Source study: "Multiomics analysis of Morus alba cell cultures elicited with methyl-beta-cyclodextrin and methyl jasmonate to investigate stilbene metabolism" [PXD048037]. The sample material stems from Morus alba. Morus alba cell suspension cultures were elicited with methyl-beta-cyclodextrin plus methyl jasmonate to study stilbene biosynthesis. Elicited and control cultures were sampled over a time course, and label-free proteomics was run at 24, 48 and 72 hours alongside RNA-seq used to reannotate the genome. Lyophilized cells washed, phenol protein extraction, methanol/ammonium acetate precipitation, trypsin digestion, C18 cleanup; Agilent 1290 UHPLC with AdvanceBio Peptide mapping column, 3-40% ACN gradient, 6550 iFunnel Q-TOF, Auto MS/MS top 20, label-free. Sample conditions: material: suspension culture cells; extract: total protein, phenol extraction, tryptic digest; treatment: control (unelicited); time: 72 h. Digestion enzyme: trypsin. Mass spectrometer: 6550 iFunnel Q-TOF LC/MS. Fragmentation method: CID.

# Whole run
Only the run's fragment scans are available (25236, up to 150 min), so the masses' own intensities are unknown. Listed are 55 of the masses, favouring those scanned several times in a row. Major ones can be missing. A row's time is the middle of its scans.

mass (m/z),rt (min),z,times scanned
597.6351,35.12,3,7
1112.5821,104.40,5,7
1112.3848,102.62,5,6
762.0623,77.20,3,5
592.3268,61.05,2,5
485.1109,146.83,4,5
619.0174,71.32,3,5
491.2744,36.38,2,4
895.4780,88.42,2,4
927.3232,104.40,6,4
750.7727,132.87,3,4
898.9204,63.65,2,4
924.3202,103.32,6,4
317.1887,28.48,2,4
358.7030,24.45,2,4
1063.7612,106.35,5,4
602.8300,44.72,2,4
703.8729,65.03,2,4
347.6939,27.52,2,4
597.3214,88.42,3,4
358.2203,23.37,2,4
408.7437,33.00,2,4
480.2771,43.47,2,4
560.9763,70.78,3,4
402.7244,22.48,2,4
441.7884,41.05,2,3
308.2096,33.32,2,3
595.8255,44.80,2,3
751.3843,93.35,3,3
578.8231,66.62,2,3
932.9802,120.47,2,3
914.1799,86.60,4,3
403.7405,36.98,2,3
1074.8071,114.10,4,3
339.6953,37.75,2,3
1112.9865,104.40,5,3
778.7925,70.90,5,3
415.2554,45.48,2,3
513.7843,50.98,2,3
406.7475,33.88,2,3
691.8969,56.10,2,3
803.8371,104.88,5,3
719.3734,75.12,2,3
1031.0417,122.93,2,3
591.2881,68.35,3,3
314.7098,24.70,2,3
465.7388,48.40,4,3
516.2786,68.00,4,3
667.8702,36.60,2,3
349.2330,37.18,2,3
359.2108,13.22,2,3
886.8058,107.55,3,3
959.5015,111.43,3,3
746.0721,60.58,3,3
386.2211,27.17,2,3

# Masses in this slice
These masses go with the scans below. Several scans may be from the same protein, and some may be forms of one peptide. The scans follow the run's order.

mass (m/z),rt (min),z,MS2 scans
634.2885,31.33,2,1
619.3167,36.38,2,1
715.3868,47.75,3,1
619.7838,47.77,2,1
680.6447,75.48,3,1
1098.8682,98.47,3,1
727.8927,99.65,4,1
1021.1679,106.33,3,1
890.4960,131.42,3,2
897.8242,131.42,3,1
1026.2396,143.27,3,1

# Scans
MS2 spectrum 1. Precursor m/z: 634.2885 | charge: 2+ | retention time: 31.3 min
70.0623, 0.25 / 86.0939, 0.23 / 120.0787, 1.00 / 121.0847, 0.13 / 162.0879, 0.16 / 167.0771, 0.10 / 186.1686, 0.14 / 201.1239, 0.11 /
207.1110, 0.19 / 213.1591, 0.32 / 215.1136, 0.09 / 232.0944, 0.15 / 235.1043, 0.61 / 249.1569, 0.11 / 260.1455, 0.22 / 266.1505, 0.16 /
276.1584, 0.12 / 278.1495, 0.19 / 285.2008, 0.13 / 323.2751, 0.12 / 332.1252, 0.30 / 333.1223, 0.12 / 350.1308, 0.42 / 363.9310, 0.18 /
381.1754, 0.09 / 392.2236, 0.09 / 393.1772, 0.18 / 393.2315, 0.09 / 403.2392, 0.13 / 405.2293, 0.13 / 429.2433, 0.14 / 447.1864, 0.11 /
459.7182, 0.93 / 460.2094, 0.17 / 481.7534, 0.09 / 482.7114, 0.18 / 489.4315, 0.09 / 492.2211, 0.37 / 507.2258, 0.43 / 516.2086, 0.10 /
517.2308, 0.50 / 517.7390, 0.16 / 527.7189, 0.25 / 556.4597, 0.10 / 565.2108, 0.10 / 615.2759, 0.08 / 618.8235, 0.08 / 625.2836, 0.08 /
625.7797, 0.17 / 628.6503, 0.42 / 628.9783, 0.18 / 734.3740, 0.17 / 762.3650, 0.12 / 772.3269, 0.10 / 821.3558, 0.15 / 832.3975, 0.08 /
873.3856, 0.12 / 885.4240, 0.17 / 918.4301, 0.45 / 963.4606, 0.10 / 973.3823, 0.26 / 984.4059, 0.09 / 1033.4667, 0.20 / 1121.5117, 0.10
Proposed sequence: FSDPSVQNDMK
Conf.: near certain
Fragment assignments:
70.0623, 0.25 [P immonium] / 86.0939, 0.23 [?] / 120.0787, 1.00 [F immonium] / 121.0847, 0.13 [?] / 162.0879, 0.16 [?] / 167.0771, 0.10 [?] / 186.1686, 0.14 [?] / 201.1239, 0.11 [?] /
207.1110, 0.19 [a2] / 213.1591, 0.32 [?] / 215.1136, 0.09 [?] / 232.0944, 0.15 [?] / 235.1043, 0.61 [b2] / 249.1569, 0.11 [?] / 260.1455, 0.22 [?] / 266.1505, 0.16 [?] /
276.1584, 0.12 [?] / 278.1495, 0.19 [y2] / 285.2008, 0.13 [?] / 323.2751, 0.12 [?] / 332.1252, 0.30 [b3-H2O] / 333.1223, 0.12 [?] / 350.1308, 0.42 [b3] / 363.9310, 0.18 [?] /
381.1754, 0.09 [?] / 392.2236, 0.09 [?] / 393.1772, 0.18 [y3] / 393.2315, 0.09 [?] / 403.2392, 0.13 [?] / 405.2293, 0.13 [?] / 429.2433, 0.14 [?] / 447.1864, 0.11 [b4] /
459.7182, 0.93 [y8++] / 460.2094, 0.17 [?] / 481.7534, 0.09 [?] / 482.7114, 0.18 [?] / 489.4315, 0.09 [?] / 492.2211, 0.37 [?] / 507.2258, 0.43 [y4] / 516.2086, 0.10 [b5-H2O] /
517.2308, 0.50 [y9++] / 517.7390, 0.16 [?] / 527.7189, 0.25 [?] / 556.4597, 0.10 [?] / 565.2108, 0.10 [?] / 615.2759, 0.08 [b6-H2O] / 618.8235, 0.08 [?] / 625.2836, 0.08 [prec-H2O++] /
625.7797, 0.17 [prec-NH3++] / 628.6503, 0.42 [?] / 628.9783, 0.18 [?] / 734.3740, 0.17 [?] / 762.3650, 0.12 [?] / 772.3269, 0.10 [?] / 821.3558, 0.15 [?] / 832.3975, 0.08 [?] /
873.3856, 0.12 [?] / 885.4240, 0.17 [?] / 918.4301, 0.45 [y8] / 963.4606, 0.10 [?] / 973.3823, 0.26 [b9-NH3] / 984.4059, 0.09 [?] / 1033.4667, 0.20 [y9] / 1121.5117, 0.10 [?]

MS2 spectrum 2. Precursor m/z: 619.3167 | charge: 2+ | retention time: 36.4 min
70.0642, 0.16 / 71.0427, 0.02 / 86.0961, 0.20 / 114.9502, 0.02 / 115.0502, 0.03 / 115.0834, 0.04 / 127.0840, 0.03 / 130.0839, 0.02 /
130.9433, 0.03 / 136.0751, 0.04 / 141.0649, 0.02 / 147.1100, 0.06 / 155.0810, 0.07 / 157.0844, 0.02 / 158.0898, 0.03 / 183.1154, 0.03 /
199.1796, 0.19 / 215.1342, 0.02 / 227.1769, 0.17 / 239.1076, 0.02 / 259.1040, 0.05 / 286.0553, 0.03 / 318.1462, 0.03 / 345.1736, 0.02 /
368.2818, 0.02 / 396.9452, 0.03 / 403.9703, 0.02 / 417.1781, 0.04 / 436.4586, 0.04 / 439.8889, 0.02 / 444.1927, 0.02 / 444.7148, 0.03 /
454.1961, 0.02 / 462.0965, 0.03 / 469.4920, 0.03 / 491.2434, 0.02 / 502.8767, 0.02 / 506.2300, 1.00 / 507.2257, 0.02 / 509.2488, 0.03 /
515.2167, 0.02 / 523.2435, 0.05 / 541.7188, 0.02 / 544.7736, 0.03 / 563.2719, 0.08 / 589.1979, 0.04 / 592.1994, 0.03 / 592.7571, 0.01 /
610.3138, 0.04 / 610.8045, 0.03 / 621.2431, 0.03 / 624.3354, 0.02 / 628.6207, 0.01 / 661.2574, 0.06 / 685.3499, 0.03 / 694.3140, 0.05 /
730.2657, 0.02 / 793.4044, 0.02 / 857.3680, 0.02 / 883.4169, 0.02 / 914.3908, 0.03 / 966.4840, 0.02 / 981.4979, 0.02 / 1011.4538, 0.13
Proposed sequence: IIPGYGGGMSSAK
Conf.: very likely
Fragment assignments:
70.0642, 0.16 [P immonium] / 71.0427, 0.02 [?] / 86.0961, 0.20 [L/I immonium] / 114.9502, 0.02 [?] / 115.0502, 0.03 [GG internal] / 115.0834, 0.04 [?] / 127.0840, 0.03 [PG-CO internal] / 130.0839, 0.02 [y1-NH3] /
130.9433, 0.03 [?] / 136.0751, 0.04 [Y immonium] / 141.0649, 0.02 [?] / 147.1100, 0.06 [y1] / 155.0810, 0.07 [PG internal] / 157.0844, 0.02 [?] / 158.0898, 0.03 [?] / 183.1154, 0.03 [?] /
199.1796, 0.19 [a2] / 215.1342, 0.02 [?] / 227.1769, 0.17 [b2] / 239.1076, 0.02 [?] / 259.1040, 0.05 [?] / 286.0553, 0.03 [?] / 318.1462, 0.03 [?] / 345.1736, 0.02 [?] /
368.2818, 0.02 [?] / 396.9452, 0.03 [?] / 403.9703, 0.02 [?] / 417.1781, 0.04 [?] / 436.4586, 0.04 [?] / 439.8889, 0.02 [?] / 444.1927, 0.02 [?] / 444.7148, 0.03 [?] /
454.1961, 0.02 [?] / 462.0965, 0.03 [?] / 469.4920, 0.03 [?] / 491.2434, 0.02 [?] / 502.8767, 0.02 [?] / 506.2300, 1.00 [y11++] / 507.2257, 0.02 [?] / 509.2488, 0.03 [?] /
515.2167, 0.02 [?] / 523.2435, 0.05 [y5] / 541.7188, 0.02 [?] / 544.7736, 0.03 [?] / 563.2719, 0.08 [?] / 589.1979, 0.04 [?] / 592.1994, 0.03 [?] / 592.7571, 0.01 [?] /
610.3138, 0.04 [prec-H2O++] / 610.8045, 0.03 [prec-NH3++] / 621.2431, 0.03 [?] / 624.3354, 0.02 [?] / 628.6207, 0.01 [?] / 661.2574, 0.06 [?] / 685.3499, 0.03 [?] / 694.3140, 0.05 [y8] /
730.2657, 0.02 [?] / 793.4044, 0.02 [?] / 857.3680, 0.02 [y9] / 883.4169, 0.02 [?] / 914.3908, 0.03 [y10] / 966.4840, 0.02 [?] / 981.4979, 0.02 [?] / 1011.4538, 0.13 [y11]

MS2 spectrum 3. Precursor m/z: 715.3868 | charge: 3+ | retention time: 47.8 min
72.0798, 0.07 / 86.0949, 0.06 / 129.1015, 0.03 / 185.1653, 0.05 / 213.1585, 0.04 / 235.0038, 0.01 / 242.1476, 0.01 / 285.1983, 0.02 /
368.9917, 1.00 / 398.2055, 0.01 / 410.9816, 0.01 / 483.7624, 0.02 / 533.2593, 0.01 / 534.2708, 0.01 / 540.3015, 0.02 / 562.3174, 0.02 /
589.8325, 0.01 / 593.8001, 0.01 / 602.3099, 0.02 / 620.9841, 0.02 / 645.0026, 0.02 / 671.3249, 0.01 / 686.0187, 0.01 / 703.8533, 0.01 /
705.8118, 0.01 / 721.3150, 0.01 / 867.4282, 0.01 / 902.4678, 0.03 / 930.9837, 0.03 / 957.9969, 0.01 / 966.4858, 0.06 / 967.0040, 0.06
Proposed sequence: VIAGPGDKPMIVVNYKGEEK
Conf.: very likely
Fragment assignments:
72.0798, 0.07 [V immonium] / 86.0949, 0.06 [L/I immonium] / 129.1015, 0.03 [y1-H2O] / 185.1653, 0.05 [a2] / 213.1585, 0.04 [b2] / 235.0038, 0.01 [?] / 242.1476, 0.01 [?] / 285.1983, 0.02 [?] /
368.9917, 1.00 [?] / 398.2055, 0.01 [PGDK internal] / 410.9816, 0.01 [?] / 483.7624, 0.02 [b10++] / 533.2593, 0.01 [?] / 534.2708, 0.01 [?] / 540.3015, 0.02 [b11++] / 562.3174, 0.02 [?] /
589.8325, 0.01 [b12++] / 593.8001, 0.01 [?] / 602.3099, 0.02 [?] / 620.9841, 0.02 [?] / 645.0026, 0.02 [?] / 671.3249, 0.01 [?] / 686.0187, 0.01 [?] / 703.8533, 0.01 [?] /
705.8118, 0.01 [?] / 721.3150, 0.01 [?] / 867.4282, 0.01 [y7] / 902.4678, 0.03 [y16++] / 930.9837, 0.03 [y17++] / 957.9969, 0.01 [y18-NH3++] / 966.4858, 0.06 [y8] / 967.0040, 0.06 [?]

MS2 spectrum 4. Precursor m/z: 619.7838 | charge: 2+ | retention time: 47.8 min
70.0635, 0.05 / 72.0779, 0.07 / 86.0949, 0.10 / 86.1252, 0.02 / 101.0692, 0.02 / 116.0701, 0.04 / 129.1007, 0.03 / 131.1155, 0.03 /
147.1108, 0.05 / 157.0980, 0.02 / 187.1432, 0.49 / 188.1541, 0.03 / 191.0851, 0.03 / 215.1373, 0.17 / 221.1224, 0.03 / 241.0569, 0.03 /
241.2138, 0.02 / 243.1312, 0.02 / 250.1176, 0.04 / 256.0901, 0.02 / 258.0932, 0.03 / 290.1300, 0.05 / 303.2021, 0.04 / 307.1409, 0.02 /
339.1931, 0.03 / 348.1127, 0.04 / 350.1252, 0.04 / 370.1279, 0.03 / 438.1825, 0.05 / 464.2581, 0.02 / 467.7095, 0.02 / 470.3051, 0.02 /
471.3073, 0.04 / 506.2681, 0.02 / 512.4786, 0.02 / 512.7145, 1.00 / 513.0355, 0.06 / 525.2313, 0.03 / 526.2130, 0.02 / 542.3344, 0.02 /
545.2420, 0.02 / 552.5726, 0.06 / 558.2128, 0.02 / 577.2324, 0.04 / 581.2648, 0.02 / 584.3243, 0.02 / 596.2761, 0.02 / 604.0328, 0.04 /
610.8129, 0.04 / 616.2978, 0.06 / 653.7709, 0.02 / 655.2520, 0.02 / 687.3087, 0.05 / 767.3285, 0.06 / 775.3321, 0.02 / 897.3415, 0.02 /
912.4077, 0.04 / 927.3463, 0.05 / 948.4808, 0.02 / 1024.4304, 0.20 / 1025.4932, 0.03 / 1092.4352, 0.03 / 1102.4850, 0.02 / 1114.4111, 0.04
Proposed sequence: TIPC[+57.0215]LSEMC[+57.0215]K
Conf.: near certain
Fragment assignments:
70.0635, 0.05 [P immonium] / 72.0779, 0.07 [?] / 86.0949, 0.10 [L/I immonium] / 86.1252, 0.02 [?] / 101.0692, 0.02 [?] / 116.0701, 0.04 [?] / 129.1007, 0.03 [y1-H2O] / 131.1155, 0.03 [?] /
147.1108, 0.05 [y1] / 157.0980, 0.02 [?] / 187.1432, 0.49 [a2] / 188.1541, 0.03 [?] / 191.0851, 0.03 [?] / 215.1373, 0.17 [b2] / 221.1224, 0.03 [?] / 241.0569, 0.03 [?] /
241.2138, 0.02 [?] / 243.1312, 0.02 [?] / 250.1176, 0.04 [?] / 256.0901, 0.02 [?] / 258.0932, 0.03 [?] / 290.1300, 0.05 [?] / 303.2021, 0.04 [?] / 307.1409, 0.02 [y2] /
339.1931, 0.03 [?] / 348.1127, 0.04 [?] / 350.1252, 0.04 [?] / 370.1279, 0.03 [?] / 438.1825, 0.05 [y3] / 464.2581, 0.02 [?] / 467.7095, 0.02 [?] / 470.3051, 0.02 [?] /
471.3073, 0.04 [?] / 506.2681, 0.02 [?] / 512.4786, 0.02 [?] / 512.7145, 1.00 [y8++] / 513.0355, 0.06 [?] / 525.2313, 0.03 [?] / 526.2130, 0.02 [?] / 542.3344, 0.02 [?] /
545.2420, 0.02 [?] / 552.5726, 0.06 [?] / 558.2128, 0.02 [?] / 577.2324, 0.04 [?] / 581.2648, 0.02 [?] / 584.3243, 0.02 [?] / 596.2761, 0.02 [?] / 604.0328, 0.04 [?] /
610.8129, 0.04 [?] / 616.2978, 0.06 [?] / 653.7709, 0.02 [?] / 655.2520, 0.02 [?] / 687.3087, 0.05 [?] / 767.3285, 0.06 [y6] / 775.3321, 0.02 [?] / 897.3415, 0.02 [?] /
912.4077, 0.04 [?] / 927.3463, 0.05 [?] / 948.4808, 0.02 [?] / 1024.4304, 0.20 [y8] / 1025.4932, 0.03 [?] / 1092.4352, 0.03 [b9] / 1102.4850, 0.02 [?] / 1114.4111, 0.04 [?]

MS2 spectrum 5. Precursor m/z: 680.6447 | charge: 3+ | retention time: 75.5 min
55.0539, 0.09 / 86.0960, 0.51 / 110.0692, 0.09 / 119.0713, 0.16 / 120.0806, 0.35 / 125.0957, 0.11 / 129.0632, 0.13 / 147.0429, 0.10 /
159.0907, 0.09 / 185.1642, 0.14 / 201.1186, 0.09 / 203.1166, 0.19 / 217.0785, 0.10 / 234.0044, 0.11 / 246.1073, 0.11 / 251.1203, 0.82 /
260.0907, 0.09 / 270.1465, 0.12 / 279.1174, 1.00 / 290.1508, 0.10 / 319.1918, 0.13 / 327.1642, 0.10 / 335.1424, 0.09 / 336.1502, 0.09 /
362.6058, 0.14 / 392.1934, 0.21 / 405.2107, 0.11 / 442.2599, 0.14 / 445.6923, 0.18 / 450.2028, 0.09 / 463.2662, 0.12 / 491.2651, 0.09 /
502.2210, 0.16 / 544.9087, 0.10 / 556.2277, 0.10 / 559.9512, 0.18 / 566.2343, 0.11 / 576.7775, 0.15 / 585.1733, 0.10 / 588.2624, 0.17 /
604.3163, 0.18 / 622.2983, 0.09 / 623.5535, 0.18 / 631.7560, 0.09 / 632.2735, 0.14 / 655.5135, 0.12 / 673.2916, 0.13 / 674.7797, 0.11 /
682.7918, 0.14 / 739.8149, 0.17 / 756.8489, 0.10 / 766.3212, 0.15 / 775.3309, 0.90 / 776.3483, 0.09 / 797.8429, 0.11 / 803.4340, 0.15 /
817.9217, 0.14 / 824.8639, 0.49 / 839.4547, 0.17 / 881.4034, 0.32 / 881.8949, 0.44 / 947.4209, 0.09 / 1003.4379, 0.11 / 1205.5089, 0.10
Proposed sequence: FMLVADTGSDLTWMHC[+57.0215]R
Conf.: very likely
Fragment assignments:
55.0539, 0.09 [?] / 86.0960, 0.51 [L/I immonium] / 110.0692, 0.09 [H immonium] / 119.0713, 0.16 [?] / 120.0806, 0.35 [F immonium] / 125.0957, 0.11 [?] / 129.0632, 0.13 [?] / 147.0429, 0.10 [?] /
159.0907, 0.09 [W immonium] / 185.1642, 0.14 [?] / 201.1186, 0.09 [?] / 203.1166, 0.19 [?] / 217.0785, 0.10 [?] / 234.0044, 0.11 [?] / 246.1073, 0.11 [TGS internal] / 251.1203, 0.82 [a2] /
260.0907, 0.09 [?] / 270.1465, 0.12 [?] / 279.1174, 1.00 [b2] / 290.1508, 0.10 [?] / 319.1918, 0.13 [?] / 327.1642, 0.10 [?] / 335.1424, 0.09 [?] / 336.1502, 0.09 [?] /
362.6058, 0.14 [?] / 392.1934, 0.21 [b3] / 405.2107, 0.11 [?] / 442.2599, 0.14 [?] / 445.6923, 0.18 [y6++] / 450.2028, 0.09 [?] / 463.2662, 0.12 [?] / 491.2651, 0.09 [b4] /
502.2210, 0.16 [?] / 544.9087, 0.10 [?] / 556.2277, 0.10 [?] / 559.9512, 0.18 [?] / 566.2343, 0.11 [?] / 576.7775, 0.15 [?] / 585.1733, 0.10 [?] / 588.2624, 0.17 [?] /
604.3163, 0.18 [?] / 622.2983, 0.09 [?] / 623.5535, 0.18 [?] / 631.7560, 0.09 [?] / 632.2735, 0.14 [?] / 655.5135, 0.12 [?] / 673.2916, 0.13 [y11-H2O++] / 674.7797, 0.11 [?] /
682.7918, 0.14 [?] / 739.8149, 0.17 [y12++] / 756.8489, 0.10 [?] / 766.3212, 0.15 [y13-H2O++] / 775.3309, 0.90 [y13++] / 776.3483, 0.09 [?] / 797.8429, 0.11 [?] / 803.4340, 0.15 [?] /
817.9217, 0.14 [?] / 824.8639, 0.49 [y14++] / 839.4547, 0.17 [?] / 881.4034, 0.32 [y15++] / 881.8949, 0.44 [?] / 947.4209, 0.09 [?] / 1003.4379, 0.11 [?] / 1205.5089, 0.10 [y9]

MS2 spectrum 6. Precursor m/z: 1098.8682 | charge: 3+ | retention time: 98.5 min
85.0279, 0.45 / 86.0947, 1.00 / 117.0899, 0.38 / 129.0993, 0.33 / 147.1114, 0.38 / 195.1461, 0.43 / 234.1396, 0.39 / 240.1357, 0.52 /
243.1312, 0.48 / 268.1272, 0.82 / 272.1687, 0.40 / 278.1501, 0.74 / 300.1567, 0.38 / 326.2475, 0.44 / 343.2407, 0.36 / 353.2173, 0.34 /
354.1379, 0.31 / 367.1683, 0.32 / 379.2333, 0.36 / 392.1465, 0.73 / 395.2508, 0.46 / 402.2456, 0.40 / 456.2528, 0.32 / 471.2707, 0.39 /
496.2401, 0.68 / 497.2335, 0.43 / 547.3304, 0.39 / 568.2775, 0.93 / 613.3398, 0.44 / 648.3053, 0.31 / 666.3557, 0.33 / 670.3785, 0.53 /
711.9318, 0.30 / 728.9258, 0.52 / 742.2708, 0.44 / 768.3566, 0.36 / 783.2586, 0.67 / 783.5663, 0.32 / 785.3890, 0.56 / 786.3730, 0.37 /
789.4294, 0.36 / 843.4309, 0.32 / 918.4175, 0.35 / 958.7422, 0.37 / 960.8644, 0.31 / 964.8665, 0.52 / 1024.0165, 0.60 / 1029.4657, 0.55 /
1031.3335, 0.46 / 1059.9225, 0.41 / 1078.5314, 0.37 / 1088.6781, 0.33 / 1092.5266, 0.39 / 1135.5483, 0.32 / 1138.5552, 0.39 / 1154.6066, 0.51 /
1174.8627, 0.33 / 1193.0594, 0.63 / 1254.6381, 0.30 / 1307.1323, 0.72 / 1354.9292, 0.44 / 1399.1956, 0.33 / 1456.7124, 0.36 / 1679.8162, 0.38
Proposed sequence: KIEDAIDGAIQWLDGNQLAEADEFEDKMK with an M+2 precursor
Conf.: toss-up
Fragment assignments:
85.0279, 0.45 [?] / 86.0947, 1.00 [L/I immonium] / 117.0899, 0.38 [?] / 129.0993, 0.33 [y1-H2O] / 147.1114, 0.38 [y1] / 195.1461, 0.43 [?] / 234.1396, 0.39 [?] / 240.1357, 0.52 [?] /
243.1312, 0.48 [?] / 268.1272, 0.82 [?] / 272.1687, 0.40 [?] / 278.1501, 0.74 [y2] / 300.1567, 0.38 [?] / 326.2475, 0.44 [?] / 343.2407, 0.36 [a3] / 353.2173, 0.34 [b3-H2O] /
354.1379, 0.31 [?] / 367.1683, 0.32 [?] / 379.2333, 0.36 [?] / 392.1465, 0.73 [?] / 395.2508, 0.46 [?] / 402.2456, 0.40 [?] / 456.2528, 0.32 [?] / 471.2707, 0.39 [?] /
496.2401, 0.68 [?] / 497.2335, 0.43 [?] / 547.3304, 0.39 [?] / 568.2775, 0.93 [?] / 613.3398, 0.44 [?] / 648.3053, 0.31 [?] / 666.3557, 0.33 [?] / 670.3785, 0.53 [b6] /
711.9318, 0.30 [?] / 728.9258, 0.52 [?] / 742.2708, 0.44 [?] / 768.3566, 0.36 [y13-H2O++] / 783.2586, 0.67 [?] / 783.5663, 0.32 [?] / 785.3890, 0.56 [b7] / 786.3730, 0.37 [?] /
789.4294, 0.36 [?] / 843.4309, 0.32 [?] / 918.4175, 0.35 [?] / 958.7422, 0.37 [?] / 960.8644, 0.31 [?] / 964.8665, 0.52 [?] / 1024.0165, 0.60 [?] / 1029.4657, 0.55 [?] /
1031.3335, 0.46 [?] / 1059.9225, 0.41 [?] / 1078.5314, 0.37 [?] / 1088.6781, 0.33 [?] / 1092.5266, 0.39 [prec-NH3+++] / 1135.5483, 0.32 [?] / 1138.5552, 0.39 [?] / 1154.6066, 0.51 [b11] /
1174.8627, 0.33 [?] / 1193.0594, 0.63 [?] / 1254.6381, 0.30 [?] / 1307.1323, 0.72 [?] / 1354.9292, 0.44 [?] / 1399.1956, 0.33 [?] / 1456.7124, 0.36 [?] / 1679.8162, 0.38 [?]

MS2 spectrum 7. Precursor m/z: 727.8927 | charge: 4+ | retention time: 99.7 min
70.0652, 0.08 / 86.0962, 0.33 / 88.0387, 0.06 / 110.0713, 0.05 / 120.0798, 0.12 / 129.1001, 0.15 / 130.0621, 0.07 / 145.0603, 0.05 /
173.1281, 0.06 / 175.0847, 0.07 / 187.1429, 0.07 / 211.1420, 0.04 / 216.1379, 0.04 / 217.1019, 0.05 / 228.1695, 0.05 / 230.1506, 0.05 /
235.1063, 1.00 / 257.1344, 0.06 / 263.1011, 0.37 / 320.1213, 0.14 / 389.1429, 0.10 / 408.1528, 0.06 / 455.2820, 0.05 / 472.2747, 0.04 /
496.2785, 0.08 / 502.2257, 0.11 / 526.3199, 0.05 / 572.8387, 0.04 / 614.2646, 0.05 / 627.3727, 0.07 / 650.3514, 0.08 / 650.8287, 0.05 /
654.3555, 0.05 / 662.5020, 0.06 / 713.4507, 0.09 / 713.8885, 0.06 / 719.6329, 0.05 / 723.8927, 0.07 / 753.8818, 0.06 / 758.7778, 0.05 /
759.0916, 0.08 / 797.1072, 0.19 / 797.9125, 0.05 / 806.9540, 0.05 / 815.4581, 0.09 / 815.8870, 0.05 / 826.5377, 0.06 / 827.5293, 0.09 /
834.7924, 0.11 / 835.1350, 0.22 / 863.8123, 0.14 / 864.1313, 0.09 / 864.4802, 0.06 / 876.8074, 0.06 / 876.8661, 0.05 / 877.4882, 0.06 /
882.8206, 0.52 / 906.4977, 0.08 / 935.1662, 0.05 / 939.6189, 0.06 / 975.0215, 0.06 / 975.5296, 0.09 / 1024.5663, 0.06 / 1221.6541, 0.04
Proposed sequence: DFGSIDILVHSLANGPEVTKPLLETSR
Conf.: very likely
Fragment assignments:
70.0652, 0.08 [P immonium] / 86.0962, 0.33 [L/I immonium] / 88.0387, 0.06 [a1] / 110.0713, 0.05 [H immonium] / 120.0798, 0.12 [F immonium] / 129.1001, 0.15 [?] / 130.0621, 0.07 [?] / 145.0603, 0.05 [GS internal] /
173.1281, 0.06 [?] / 175.0847, 0.07 [?] / 187.1429, 0.07 [?] / 211.1420, 0.04 [PL internal] / 216.1379, 0.04 [?] / 217.1019, 0.05 [?] / 228.1695, 0.05 [?] / 230.1506, 0.05 [TK internal] /
235.1063, 1.00 [a2] / 257.1344, 0.06 [?] / 263.1011, 0.37 [b2] / 320.1213, 0.14 [b3] / 389.1429, 0.10 [b4-H2O] / 408.1528, 0.06 [?] / 455.2820, 0.05 [IDIL internal] / 472.2747, 0.04 [y8++] /
496.2785, 0.08 [?] / 502.2257, 0.11 [b5-H2O] / 526.3199, 0.05 [?] / 572.8387, 0.04 [?] / 614.2646, 0.05 [?] / 627.3727, 0.07 [?] / 650.3514, 0.08 [y18+++] / 650.8287, 0.05 [?] /
654.3555, 0.05 [?] / 662.5020, 0.06 [?] / 713.4507, 0.09 [?] / 713.8885, 0.06 [y13++] / 719.6329, 0.05 [?] / 723.8927, 0.07 [?] / 753.8818, 0.06 [?] / 758.7778, 0.05 [y21+++] /
759.0916, 0.08 [?] / 797.1072, 0.19 [y22+++] / 797.9125, 0.05 [y15-NH3++] / 806.9540, 0.05 [?] / 815.4581, 0.09 [y7] / 815.8870, 0.05 [?] / 826.5377, 0.06 [?] / 827.5293, 0.09 [?] /
834.7924, 0.11 [y23+++] / 835.1350, 0.22 [?] / 863.8123, 0.14 [y24+++] / 864.1313, 0.09 [?] / 864.4802, 0.06 [?] / 876.8074, 0.06 [?] / 876.8661, 0.05 [?] / 877.4882, 0.06 [?] /
882.8206, 0.52 [y25+++] / 906.4977, 0.08 [y17++] / 935.1662, 0.05 [?] / 939.6189, 0.06 [?] / 975.0215, 0.06 [y18++] / 975.5296, 0.09 [y18++ isotope] / 1024.5663, 0.06 [y19++] / 1221.6541, 0.04 [?]
Further peaks fit a co-eluting peptide: TLLDALIPASVVLK/2 at m/z 726.95, with b6 627.37 | y7 713.45 | y8 826.54 | y9 939.62

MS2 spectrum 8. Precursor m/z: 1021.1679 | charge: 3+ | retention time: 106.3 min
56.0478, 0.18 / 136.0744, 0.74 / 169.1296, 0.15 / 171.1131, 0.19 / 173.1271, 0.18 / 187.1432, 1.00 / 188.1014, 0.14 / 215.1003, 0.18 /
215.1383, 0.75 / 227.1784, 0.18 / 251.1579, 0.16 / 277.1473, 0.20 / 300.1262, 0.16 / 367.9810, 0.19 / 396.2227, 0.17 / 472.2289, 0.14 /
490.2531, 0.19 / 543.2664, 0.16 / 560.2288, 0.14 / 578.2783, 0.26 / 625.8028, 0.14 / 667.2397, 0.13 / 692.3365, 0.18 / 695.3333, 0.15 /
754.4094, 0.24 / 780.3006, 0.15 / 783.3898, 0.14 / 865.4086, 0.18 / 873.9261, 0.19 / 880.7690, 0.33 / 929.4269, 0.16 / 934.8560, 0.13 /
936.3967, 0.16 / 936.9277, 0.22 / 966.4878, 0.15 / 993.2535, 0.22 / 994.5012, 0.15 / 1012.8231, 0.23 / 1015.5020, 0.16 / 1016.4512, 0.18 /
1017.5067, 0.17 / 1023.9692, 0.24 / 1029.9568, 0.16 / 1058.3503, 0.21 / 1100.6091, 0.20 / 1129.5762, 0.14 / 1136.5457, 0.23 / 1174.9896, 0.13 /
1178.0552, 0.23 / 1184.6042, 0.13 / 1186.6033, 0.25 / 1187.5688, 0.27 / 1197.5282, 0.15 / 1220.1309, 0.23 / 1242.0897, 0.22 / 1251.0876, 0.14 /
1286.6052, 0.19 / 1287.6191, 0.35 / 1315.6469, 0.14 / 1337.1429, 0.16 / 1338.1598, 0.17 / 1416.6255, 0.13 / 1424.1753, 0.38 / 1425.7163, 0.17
Proposed sequence: TLSSTAQTTIEIDSLYEGIDFYTTITR + a sodium ion in place of a proton (+21.982 Da) (site open)
Conf.: toss-up
Fragment assignments:
56.0478, 0.18 [?] / 136.0744, 0.74 [Y immonium] / 169.1296, 0.15 [?] / 171.1131, 0.19 [?] / 173.1271, 0.18 [?] / 187.1432, 1.00 [a2] / 188.1014, 0.14 [?] / 215.1003, 0.18 [?] /
215.1383, 0.75 [b2] / 227.1784, 0.18 [?] / 251.1579, 0.16 [?] / 277.1473, 0.20 [?] / 300.1262, 0.16 [?] / 367.9810, 0.19 [?] / 396.2227, 0.17 [?] / 472.2289, 0.14 [?] /
490.2531, 0.19 [b5] / 543.2664, 0.16 [?] / 560.2288, 0.14 [?] / 578.2783, 0.26 [?] / 625.8028, 0.14 [?] / 667.2397, 0.13 [?] / 692.3365, 0.18 [?] / 695.3333, 0.15 [?] /
754.4094, 0.24 [y6] / 780.3006, 0.15 [?] / 783.3898, 0.14 [?] / 865.4086, 0.18 [?] / 873.9261, 0.19 [?] / 880.7690, 0.33 [?] / 929.4269, 0.16 [?] / 934.8560, 0.13 [?] /
936.3967, 0.16 [?] / 936.9277, 0.22 [?] / 966.4878, 0.15 [?] / 993.2535, 0.22 [?] / 994.5012, 0.15 [?] / 1012.8231, 0.23 [?] / 1015.5020, 0.16 [prec-NH3+++] / 1016.4512, 0.18 [?] /
1017.5067, 0.17 [?] / 1023.9692, 0.24 [?] / 1029.9568, 0.16 [?] / 1058.3503, 0.21 [?] / 1100.6091, 0.20 [?] / 1129.5762, 0.14 [y9] / 1136.5457, 0.23 [y19++] / 1174.9896, 0.13 [?] /
1178.0552, 0.23 [y20-H2O++] / 1184.6042, 0.13 [?] / 1186.6033, 0.25 [y10] / 1187.5688, 0.27 [?] / 1197.5282, 0.15 [?] / 1220.1309, 0.23 [?] / 1242.0897, 0.22 [y21-H2O++] / 1251.0876, 0.14 [y21++] /
1286.6052, 0.19 [y22++] / 1287.6191, 0.35 [?] / 1315.6469, 0.14 [y11] / 1337.1429, 0.16 [y23++] / 1338.1598, 0.17 [?] / 1416.6255, 0.13 [?] / 1424.1753, 0.38 [y25++] / 1425.7163, 0.17 [?]

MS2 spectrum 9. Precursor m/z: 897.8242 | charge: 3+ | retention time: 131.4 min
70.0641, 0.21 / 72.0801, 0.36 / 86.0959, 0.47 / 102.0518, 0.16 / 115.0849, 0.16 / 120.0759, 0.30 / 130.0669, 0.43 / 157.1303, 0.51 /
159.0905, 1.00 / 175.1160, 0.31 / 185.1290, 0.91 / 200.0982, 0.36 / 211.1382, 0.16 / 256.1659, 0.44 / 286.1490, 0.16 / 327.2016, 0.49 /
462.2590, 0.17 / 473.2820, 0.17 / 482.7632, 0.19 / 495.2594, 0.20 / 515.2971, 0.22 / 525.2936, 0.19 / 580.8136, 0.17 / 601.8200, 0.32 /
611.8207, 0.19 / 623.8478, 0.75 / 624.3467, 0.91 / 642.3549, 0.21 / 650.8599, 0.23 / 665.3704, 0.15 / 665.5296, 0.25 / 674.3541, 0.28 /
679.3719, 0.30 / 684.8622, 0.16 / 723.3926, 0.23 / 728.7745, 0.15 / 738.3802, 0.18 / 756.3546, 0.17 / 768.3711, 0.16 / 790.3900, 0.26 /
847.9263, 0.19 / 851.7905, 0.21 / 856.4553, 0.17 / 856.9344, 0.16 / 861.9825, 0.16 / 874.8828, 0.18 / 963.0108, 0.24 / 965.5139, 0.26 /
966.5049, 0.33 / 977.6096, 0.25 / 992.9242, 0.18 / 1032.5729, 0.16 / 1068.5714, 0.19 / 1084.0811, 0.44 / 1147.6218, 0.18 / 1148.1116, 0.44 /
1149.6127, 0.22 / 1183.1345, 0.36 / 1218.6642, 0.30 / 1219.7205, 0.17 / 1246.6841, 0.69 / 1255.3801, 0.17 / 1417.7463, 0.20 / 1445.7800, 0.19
Proposed sequence: ALAAAGAEILVGTWVPALNIFESSLR plus a sodium ion in place of a proton (+21.982 Da), site not determined
Conf.: toss-up
Fragment assignments:
70.0641, 0.21 [P immonium] / 72.0801, 0.36 [V immonium] / 86.0959, 0.47 [L/I immonium] / 102.0518, 0.16 [?] / 115.0849, 0.16 [?] / 120.0759, 0.30 [?] / 130.0669, 0.43 [?] / 157.1303, 0.51 [?] /
159.0905, 1.00 [W immonium] / 175.1160, 0.31 [y1] / 185.1290, 0.91 [b2] / 200.0982, 0.36 [?] / 211.1382, 0.16 [?] / 256.1659, 0.44 [b3] / 286.1490, 0.16 [?] / 327.2016, 0.49 [b4] /
462.2590, 0.17 [y4] / 473.2820, 0.17 [?] / 482.7632, 0.19 [?] / 495.2594, 0.20 [?] / 515.2971, 0.22 [?] / 525.2936, 0.19 [?] / 580.8136, 0.17 [?] / 601.8200, 0.32 [?] /
611.8207, 0.19 [?] / 623.8478, 0.75 [y11++] / 624.3467, 0.91 [y11++ isotope] / 642.3549, 0.21 [?] / 650.8599, 0.23 [?] / 665.3704, 0.15 [?] / 665.5296, 0.25 [?] / 674.3541, 0.28 [?] /
679.3719, 0.30 [?] / 684.8622, 0.16 [?] / 723.3926, 0.23 [?] / 728.7745, 0.15 [?] / 738.3802, 0.18 [y6] / 756.3546, 0.17 [?] / 768.3711, 0.16 [?] / 790.3900, 0.26 [?] /
847.9263, 0.19 [?] / 851.7905, 0.21 [?] / 856.4553, 0.17 [?] / 856.9344, 0.16 [?] / 861.9825, 0.16 [?] / 874.8828, 0.18 [?] / 963.0108, 0.24 [?] / 965.5139, 0.26 [y8] /
966.5049, 0.33 [?] / 977.6096, 0.25 [?] / 992.9242, 0.18 [?] / 1032.5729, 0.16 [?] / 1068.5714, 0.19 [?] / 1084.0811, 0.44 [?] / 1147.6218, 0.18 [y21++] / 1148.1116, 0.44 [?] /
1149.6127, 0.22 [y10] / 1183.1345, 0.36 [y22++] / 1218.6642, 0.30 [y23++] / 1219.7205, 0.17 [?] / 1246.6841, 0.69 [y11] / 1255.3801, 0.17 [?] / 1417.7463, 0.20 [?] / 1445.7800, 0.19 [b15]

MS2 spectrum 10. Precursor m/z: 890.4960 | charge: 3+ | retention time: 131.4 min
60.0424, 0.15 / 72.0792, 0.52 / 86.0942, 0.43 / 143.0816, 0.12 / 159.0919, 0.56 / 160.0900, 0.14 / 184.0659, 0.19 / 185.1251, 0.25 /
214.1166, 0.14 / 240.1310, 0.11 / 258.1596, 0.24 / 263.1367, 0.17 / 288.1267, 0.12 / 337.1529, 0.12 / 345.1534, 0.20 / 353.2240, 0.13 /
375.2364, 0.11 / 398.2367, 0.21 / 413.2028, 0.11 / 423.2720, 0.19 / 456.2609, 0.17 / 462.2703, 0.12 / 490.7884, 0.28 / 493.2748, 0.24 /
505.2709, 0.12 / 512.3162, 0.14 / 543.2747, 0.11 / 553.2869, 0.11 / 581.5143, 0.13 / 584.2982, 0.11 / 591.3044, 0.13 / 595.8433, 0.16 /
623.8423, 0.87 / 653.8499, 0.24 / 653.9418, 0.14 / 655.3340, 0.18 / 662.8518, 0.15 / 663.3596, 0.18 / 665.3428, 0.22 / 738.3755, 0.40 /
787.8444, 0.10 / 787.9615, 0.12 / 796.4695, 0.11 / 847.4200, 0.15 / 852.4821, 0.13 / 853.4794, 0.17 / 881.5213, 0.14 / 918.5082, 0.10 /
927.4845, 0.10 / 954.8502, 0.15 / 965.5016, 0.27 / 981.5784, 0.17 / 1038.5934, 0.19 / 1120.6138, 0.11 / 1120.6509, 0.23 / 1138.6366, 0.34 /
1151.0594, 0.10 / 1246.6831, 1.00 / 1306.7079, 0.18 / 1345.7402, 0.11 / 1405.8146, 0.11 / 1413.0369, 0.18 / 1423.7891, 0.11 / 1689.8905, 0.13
Proposed sequence: ALAAAGAEILVGTWVPALNIFESSLR
Conf.: near certain
Fragment assignments:
60.0424, 0.15 [?] / 72.0792, 0.52 [V immonium] / 86.0942, 0.43 [L/I immonium] / 143.0816, 0.12 [AA internal] / 159.0919, 0.56 [W immonium] / 160.0900, 0.14 [?] / 184.0659, 0.19 [?] / 185.1251, 0.25 [b2] /
214.1166, 0.14 [AAA internal] / 240.1310, 0.11 [?] / 258.1596, 0.24 [?] / 263.1367, 0.17 [?] / 288.1267, 0.12 [?] / 337.1529, 0.12 [?] / 345.1534, 0.20 [GTW internal] / 353.2240, 0.13 [?] /
375.2364, 0.11 [y3] / 398.2367, 0.21 [b5] / 413.2028, 0.11 [?] / 423.2720, 0.19 [?] / 456.2609, 0.17 [?] / 462.2703, 0.12 [y4] / 490.7884, 0.28 [?] / 493.2748, 0.24 [?] /
505.2709, 0.12 [?] / 512.3162, 0.14 [?] / 543.2747, 0.11 [?] / 553.2869, 0.11 [?] / 581.5143, 0.13 [?] / 584.2982, 0.11 [?] / 591.3044, 0.13 [y5] / 595.8433, 0.16 [?] /
623.8423, 0.87 [y11++] / 653.8499, 0.24 [?] / 653.9418, 0.14 [?] / 655.3340, 0.18 [b8] / 662.8518, 0.15 [?] / 663.3596, 0.18 [?] / 665.3428, 0.22 [?] / 738.3755, 0.40 [y6] /
787.8444, 0.10 [?] / 787.9615, 0.12 [?] / 796.4695, 0.11 [?] / 847.4200, 0.15 [?] / 852.4821, 0.13 [?] / 853.4794, 0.17 [?] / 881.5213, 0.14 [b10] / 918.5082, 0.10 [?] /
927.4845, 0.10 [?] / 954.8502, 0.15 [?] / 965.5016, 0.27 [y8] / 981.5784, 0.17 [?] / 1038.5934, 0.19 [?] / 1120.6138, 0.11 [?] / 1120.6509, 0.23 [b13-H2O] / 1138.6366, 0.34 [b13] /
1151.0594, 0.10 [?] / 1246.6831, 1.00 [y11] / 1306.7079, 0.18 [b14-H2O] / 1345.7402, 0.11 [y12] / 1405.8146, 0.11 [?] / 1413.0369, 0.18 [?] / 1423.7891, 0.11 [b15] / 1689.8905, 0.13 [y15]

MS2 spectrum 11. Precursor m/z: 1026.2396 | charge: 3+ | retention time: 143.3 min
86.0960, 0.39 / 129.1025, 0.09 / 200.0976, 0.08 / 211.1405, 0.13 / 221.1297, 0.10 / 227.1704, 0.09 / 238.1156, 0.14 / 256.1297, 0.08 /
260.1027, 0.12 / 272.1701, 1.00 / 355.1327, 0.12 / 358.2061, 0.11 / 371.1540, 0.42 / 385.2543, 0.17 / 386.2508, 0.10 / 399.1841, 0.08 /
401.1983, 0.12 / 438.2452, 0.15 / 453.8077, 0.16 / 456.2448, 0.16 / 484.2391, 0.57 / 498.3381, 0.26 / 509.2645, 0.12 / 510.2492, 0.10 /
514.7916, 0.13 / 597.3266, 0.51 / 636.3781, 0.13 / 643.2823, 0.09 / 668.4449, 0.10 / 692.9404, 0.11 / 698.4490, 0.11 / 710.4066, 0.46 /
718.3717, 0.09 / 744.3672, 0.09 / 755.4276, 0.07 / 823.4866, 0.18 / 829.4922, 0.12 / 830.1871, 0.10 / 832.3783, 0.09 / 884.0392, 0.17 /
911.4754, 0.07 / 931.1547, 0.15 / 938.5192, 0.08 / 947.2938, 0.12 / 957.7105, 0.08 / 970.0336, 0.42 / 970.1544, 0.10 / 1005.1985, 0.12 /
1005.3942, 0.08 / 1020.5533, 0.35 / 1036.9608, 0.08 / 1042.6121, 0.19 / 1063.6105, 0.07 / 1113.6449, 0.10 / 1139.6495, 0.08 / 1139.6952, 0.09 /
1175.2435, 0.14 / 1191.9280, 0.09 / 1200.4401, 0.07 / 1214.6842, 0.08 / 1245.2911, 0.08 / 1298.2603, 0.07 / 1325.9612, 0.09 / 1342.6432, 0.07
Proposed sequence: [+27.9949]-VQDLLLLDVTPLSQGLETAGGVMTVLIPR
Conf.: very likely
Fragment assignments:
86.0960, 0.39 [L/I immonium] / 129.1025, 0.09 [?] / 200.0976, 0.08 [?] / 211.1405, 0.13 [?] / 221.1297, 0.10 [?] / 227.1704, 0.09 [?] / 238.1156, 0.14 [b2-H2O] / 256.1297, 0.08 [b2] /
260.1027, 0.12 [?] / 272.1701, 1.00 [y2] / 355.1327, 0.12 [?] / 358.2061, 0.11 [?] / 371.1540, 0.42 [b3] / 385.2543, 0.17 [y3] / 386.2508, 0.10 [?] / 399.1841, 0.08 [?] /
401.1983, 0.12 [GLET internal] / 438.2452, 0.15 [?] / 453.8077, 0.16 [?] / 456.2448, 0.16 [a4] / 484.2391, 0.57 [b4] / 498.3381, 0.26 [y4] / 509.2645, 0.12 [?] / 510.2492, 0.10 [?] /
514.7916, 0.13 [?] / 597.3266, 0.51 [b5] / 636.3781, 0.13 [?] / 643.2823, 0.09 [?] / 668.4449, 0.10 [?] / 692.9404, 0.11 [?] / 698.4490, 0.11 [y6] / 710.4066, 0.46 [b6] /
718.3717, 0.09 [?] / 744.3672, 0.09 [?] / 755.4276, 0.07 [?] / 823.4866, 0.18 [b7] / 829.4922, 0.12 [y7] / 830.1871, 0.10 [?] / 832.3783, 0.09 [?] / 884.0392, 0.17 [?] /
911.4754, 0.07 [?] / 931.1547, 0.15 [?] / 938.5192, 0.08 [b8] / 947.2938, 0.12 [?] / 957.7105, 0.08 [?] / 970.0336, 0.42 [y19++] / 970.1544, 0.10 [?] / 1005.1985, 0.12 [?] /
1005.3942, 0.08 [?] / 1020.5533, 0.35 [y20++] / 1036.9608, 0.08 [?] / 1042.6121, 0.19 [y10] / 1063.6105, 0.07 [?] / 1113.6449, 0.10 [y11] / 1139.6495, 0.08 [?] / 1139.6952, 0.09 [?] /
1175.2435, 0.14 [?] / 1191.9280, 0.09 [?] / 1200.4401, 0.07 [?] / 1214.6842, 0.08 [y12] / 1245.2911, 0.08 [?] / 1298.2603, 0.07 [?] / 1325.9612, 0.09 [?] / 1342.6432, 0.07 [?]

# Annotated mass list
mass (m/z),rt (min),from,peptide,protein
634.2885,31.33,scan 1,FSDPSVQNDMK,a variant or close relative of Heat shock 70 kDa protein 4 (W9R8D4)
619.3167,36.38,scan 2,IIPGYGGGMSSAK,"Enoyl-[acyl-carrier-protein] reductase [NADH], chloroplastic (W9QYC5)"
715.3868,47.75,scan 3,VIAGPGDKPMIVVNYKGEEK,a variant or close relative of Heat shock 70 kDa protein 4 (W9R8D4)
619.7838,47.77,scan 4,TIPC[+57.0215]LSEMC[+57.0215]K,Aspartic proteinase nepenthesin-1 (W9QQY3)
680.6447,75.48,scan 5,FMLVADTGSDLTWMHC[+57.0215]R,Aspartic proteinase nepenthesin-1 (W9QQY3)
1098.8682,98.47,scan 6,KIEDAIDGAIQWLDGNQLAEADEFEDKMK with an M+2 precursor (uncertain),"a variant or close relative of Heat shock 70 kDa protein 4 (W9R8D4), if the peptide is right"
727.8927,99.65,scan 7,DFGSIDILVHSLANGPEVTKPLLETSR,"Enoyl-[acyl-carrier-protein] reductase [NADH], chloroplastic (W9QYC5)"
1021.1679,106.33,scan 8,"TLSSTAQTTIEIDSLYEGIDFYTTITR plus a sodium ion in place of a proton (+21.982 Da), site not determined (only a guess)","a variant or close relative of Heat shock 70 kDa protein 4 (W9R8D4), if the peptide is right"
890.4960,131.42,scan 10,ALAAAGAEILVGTWVPALNIFESSLR,"Enoyl-[acyl-carrier-protein] reductase [NADH], chloroplastic (W9QYC5)"
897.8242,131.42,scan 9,ALAAAGAEILVGTWVPALNIFESSLR + a sodium ion in place of a proton (+21.982 Da) (site open) (only a guess),"Enoyl-[acyl-carrier-protein] reductase [NADH], chloroplastic (W9QYC5), if the peptide is right"
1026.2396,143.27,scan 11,[+27.9949]-VQDLLLLDVTPLSQGLETAGGVMTVLIPR,a variant or close relative of Heat shock 70 kDa protein 4 (W9R8D4)

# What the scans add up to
- Scans 1, 3 and 11: 3 peptides of Heat shock 70 kDa protein 4 (L484_026318, W9R8D4, Morus notabilis) or of its close relatives. Scans 6 and 8 may belong here too.
- Scans 2, 7 and 10: 3 peptides of Enoyl-[acyl-carrier-protein] reductase [NADH], chloroplastic (L484_018412, W9QYC5, Morus notabilis). These scans cover residues 111-136, 198-224 and 266-278 of its 389 residues. Scan 9 may belong here too.
- Scans 4 and 5: 2 peptides of Aspartic proteinase nepenthesin-1 (L484_019203, W9QQY3, Morus notabilis). These scans cover residues 109-125 and 153-162 of its 464 residues.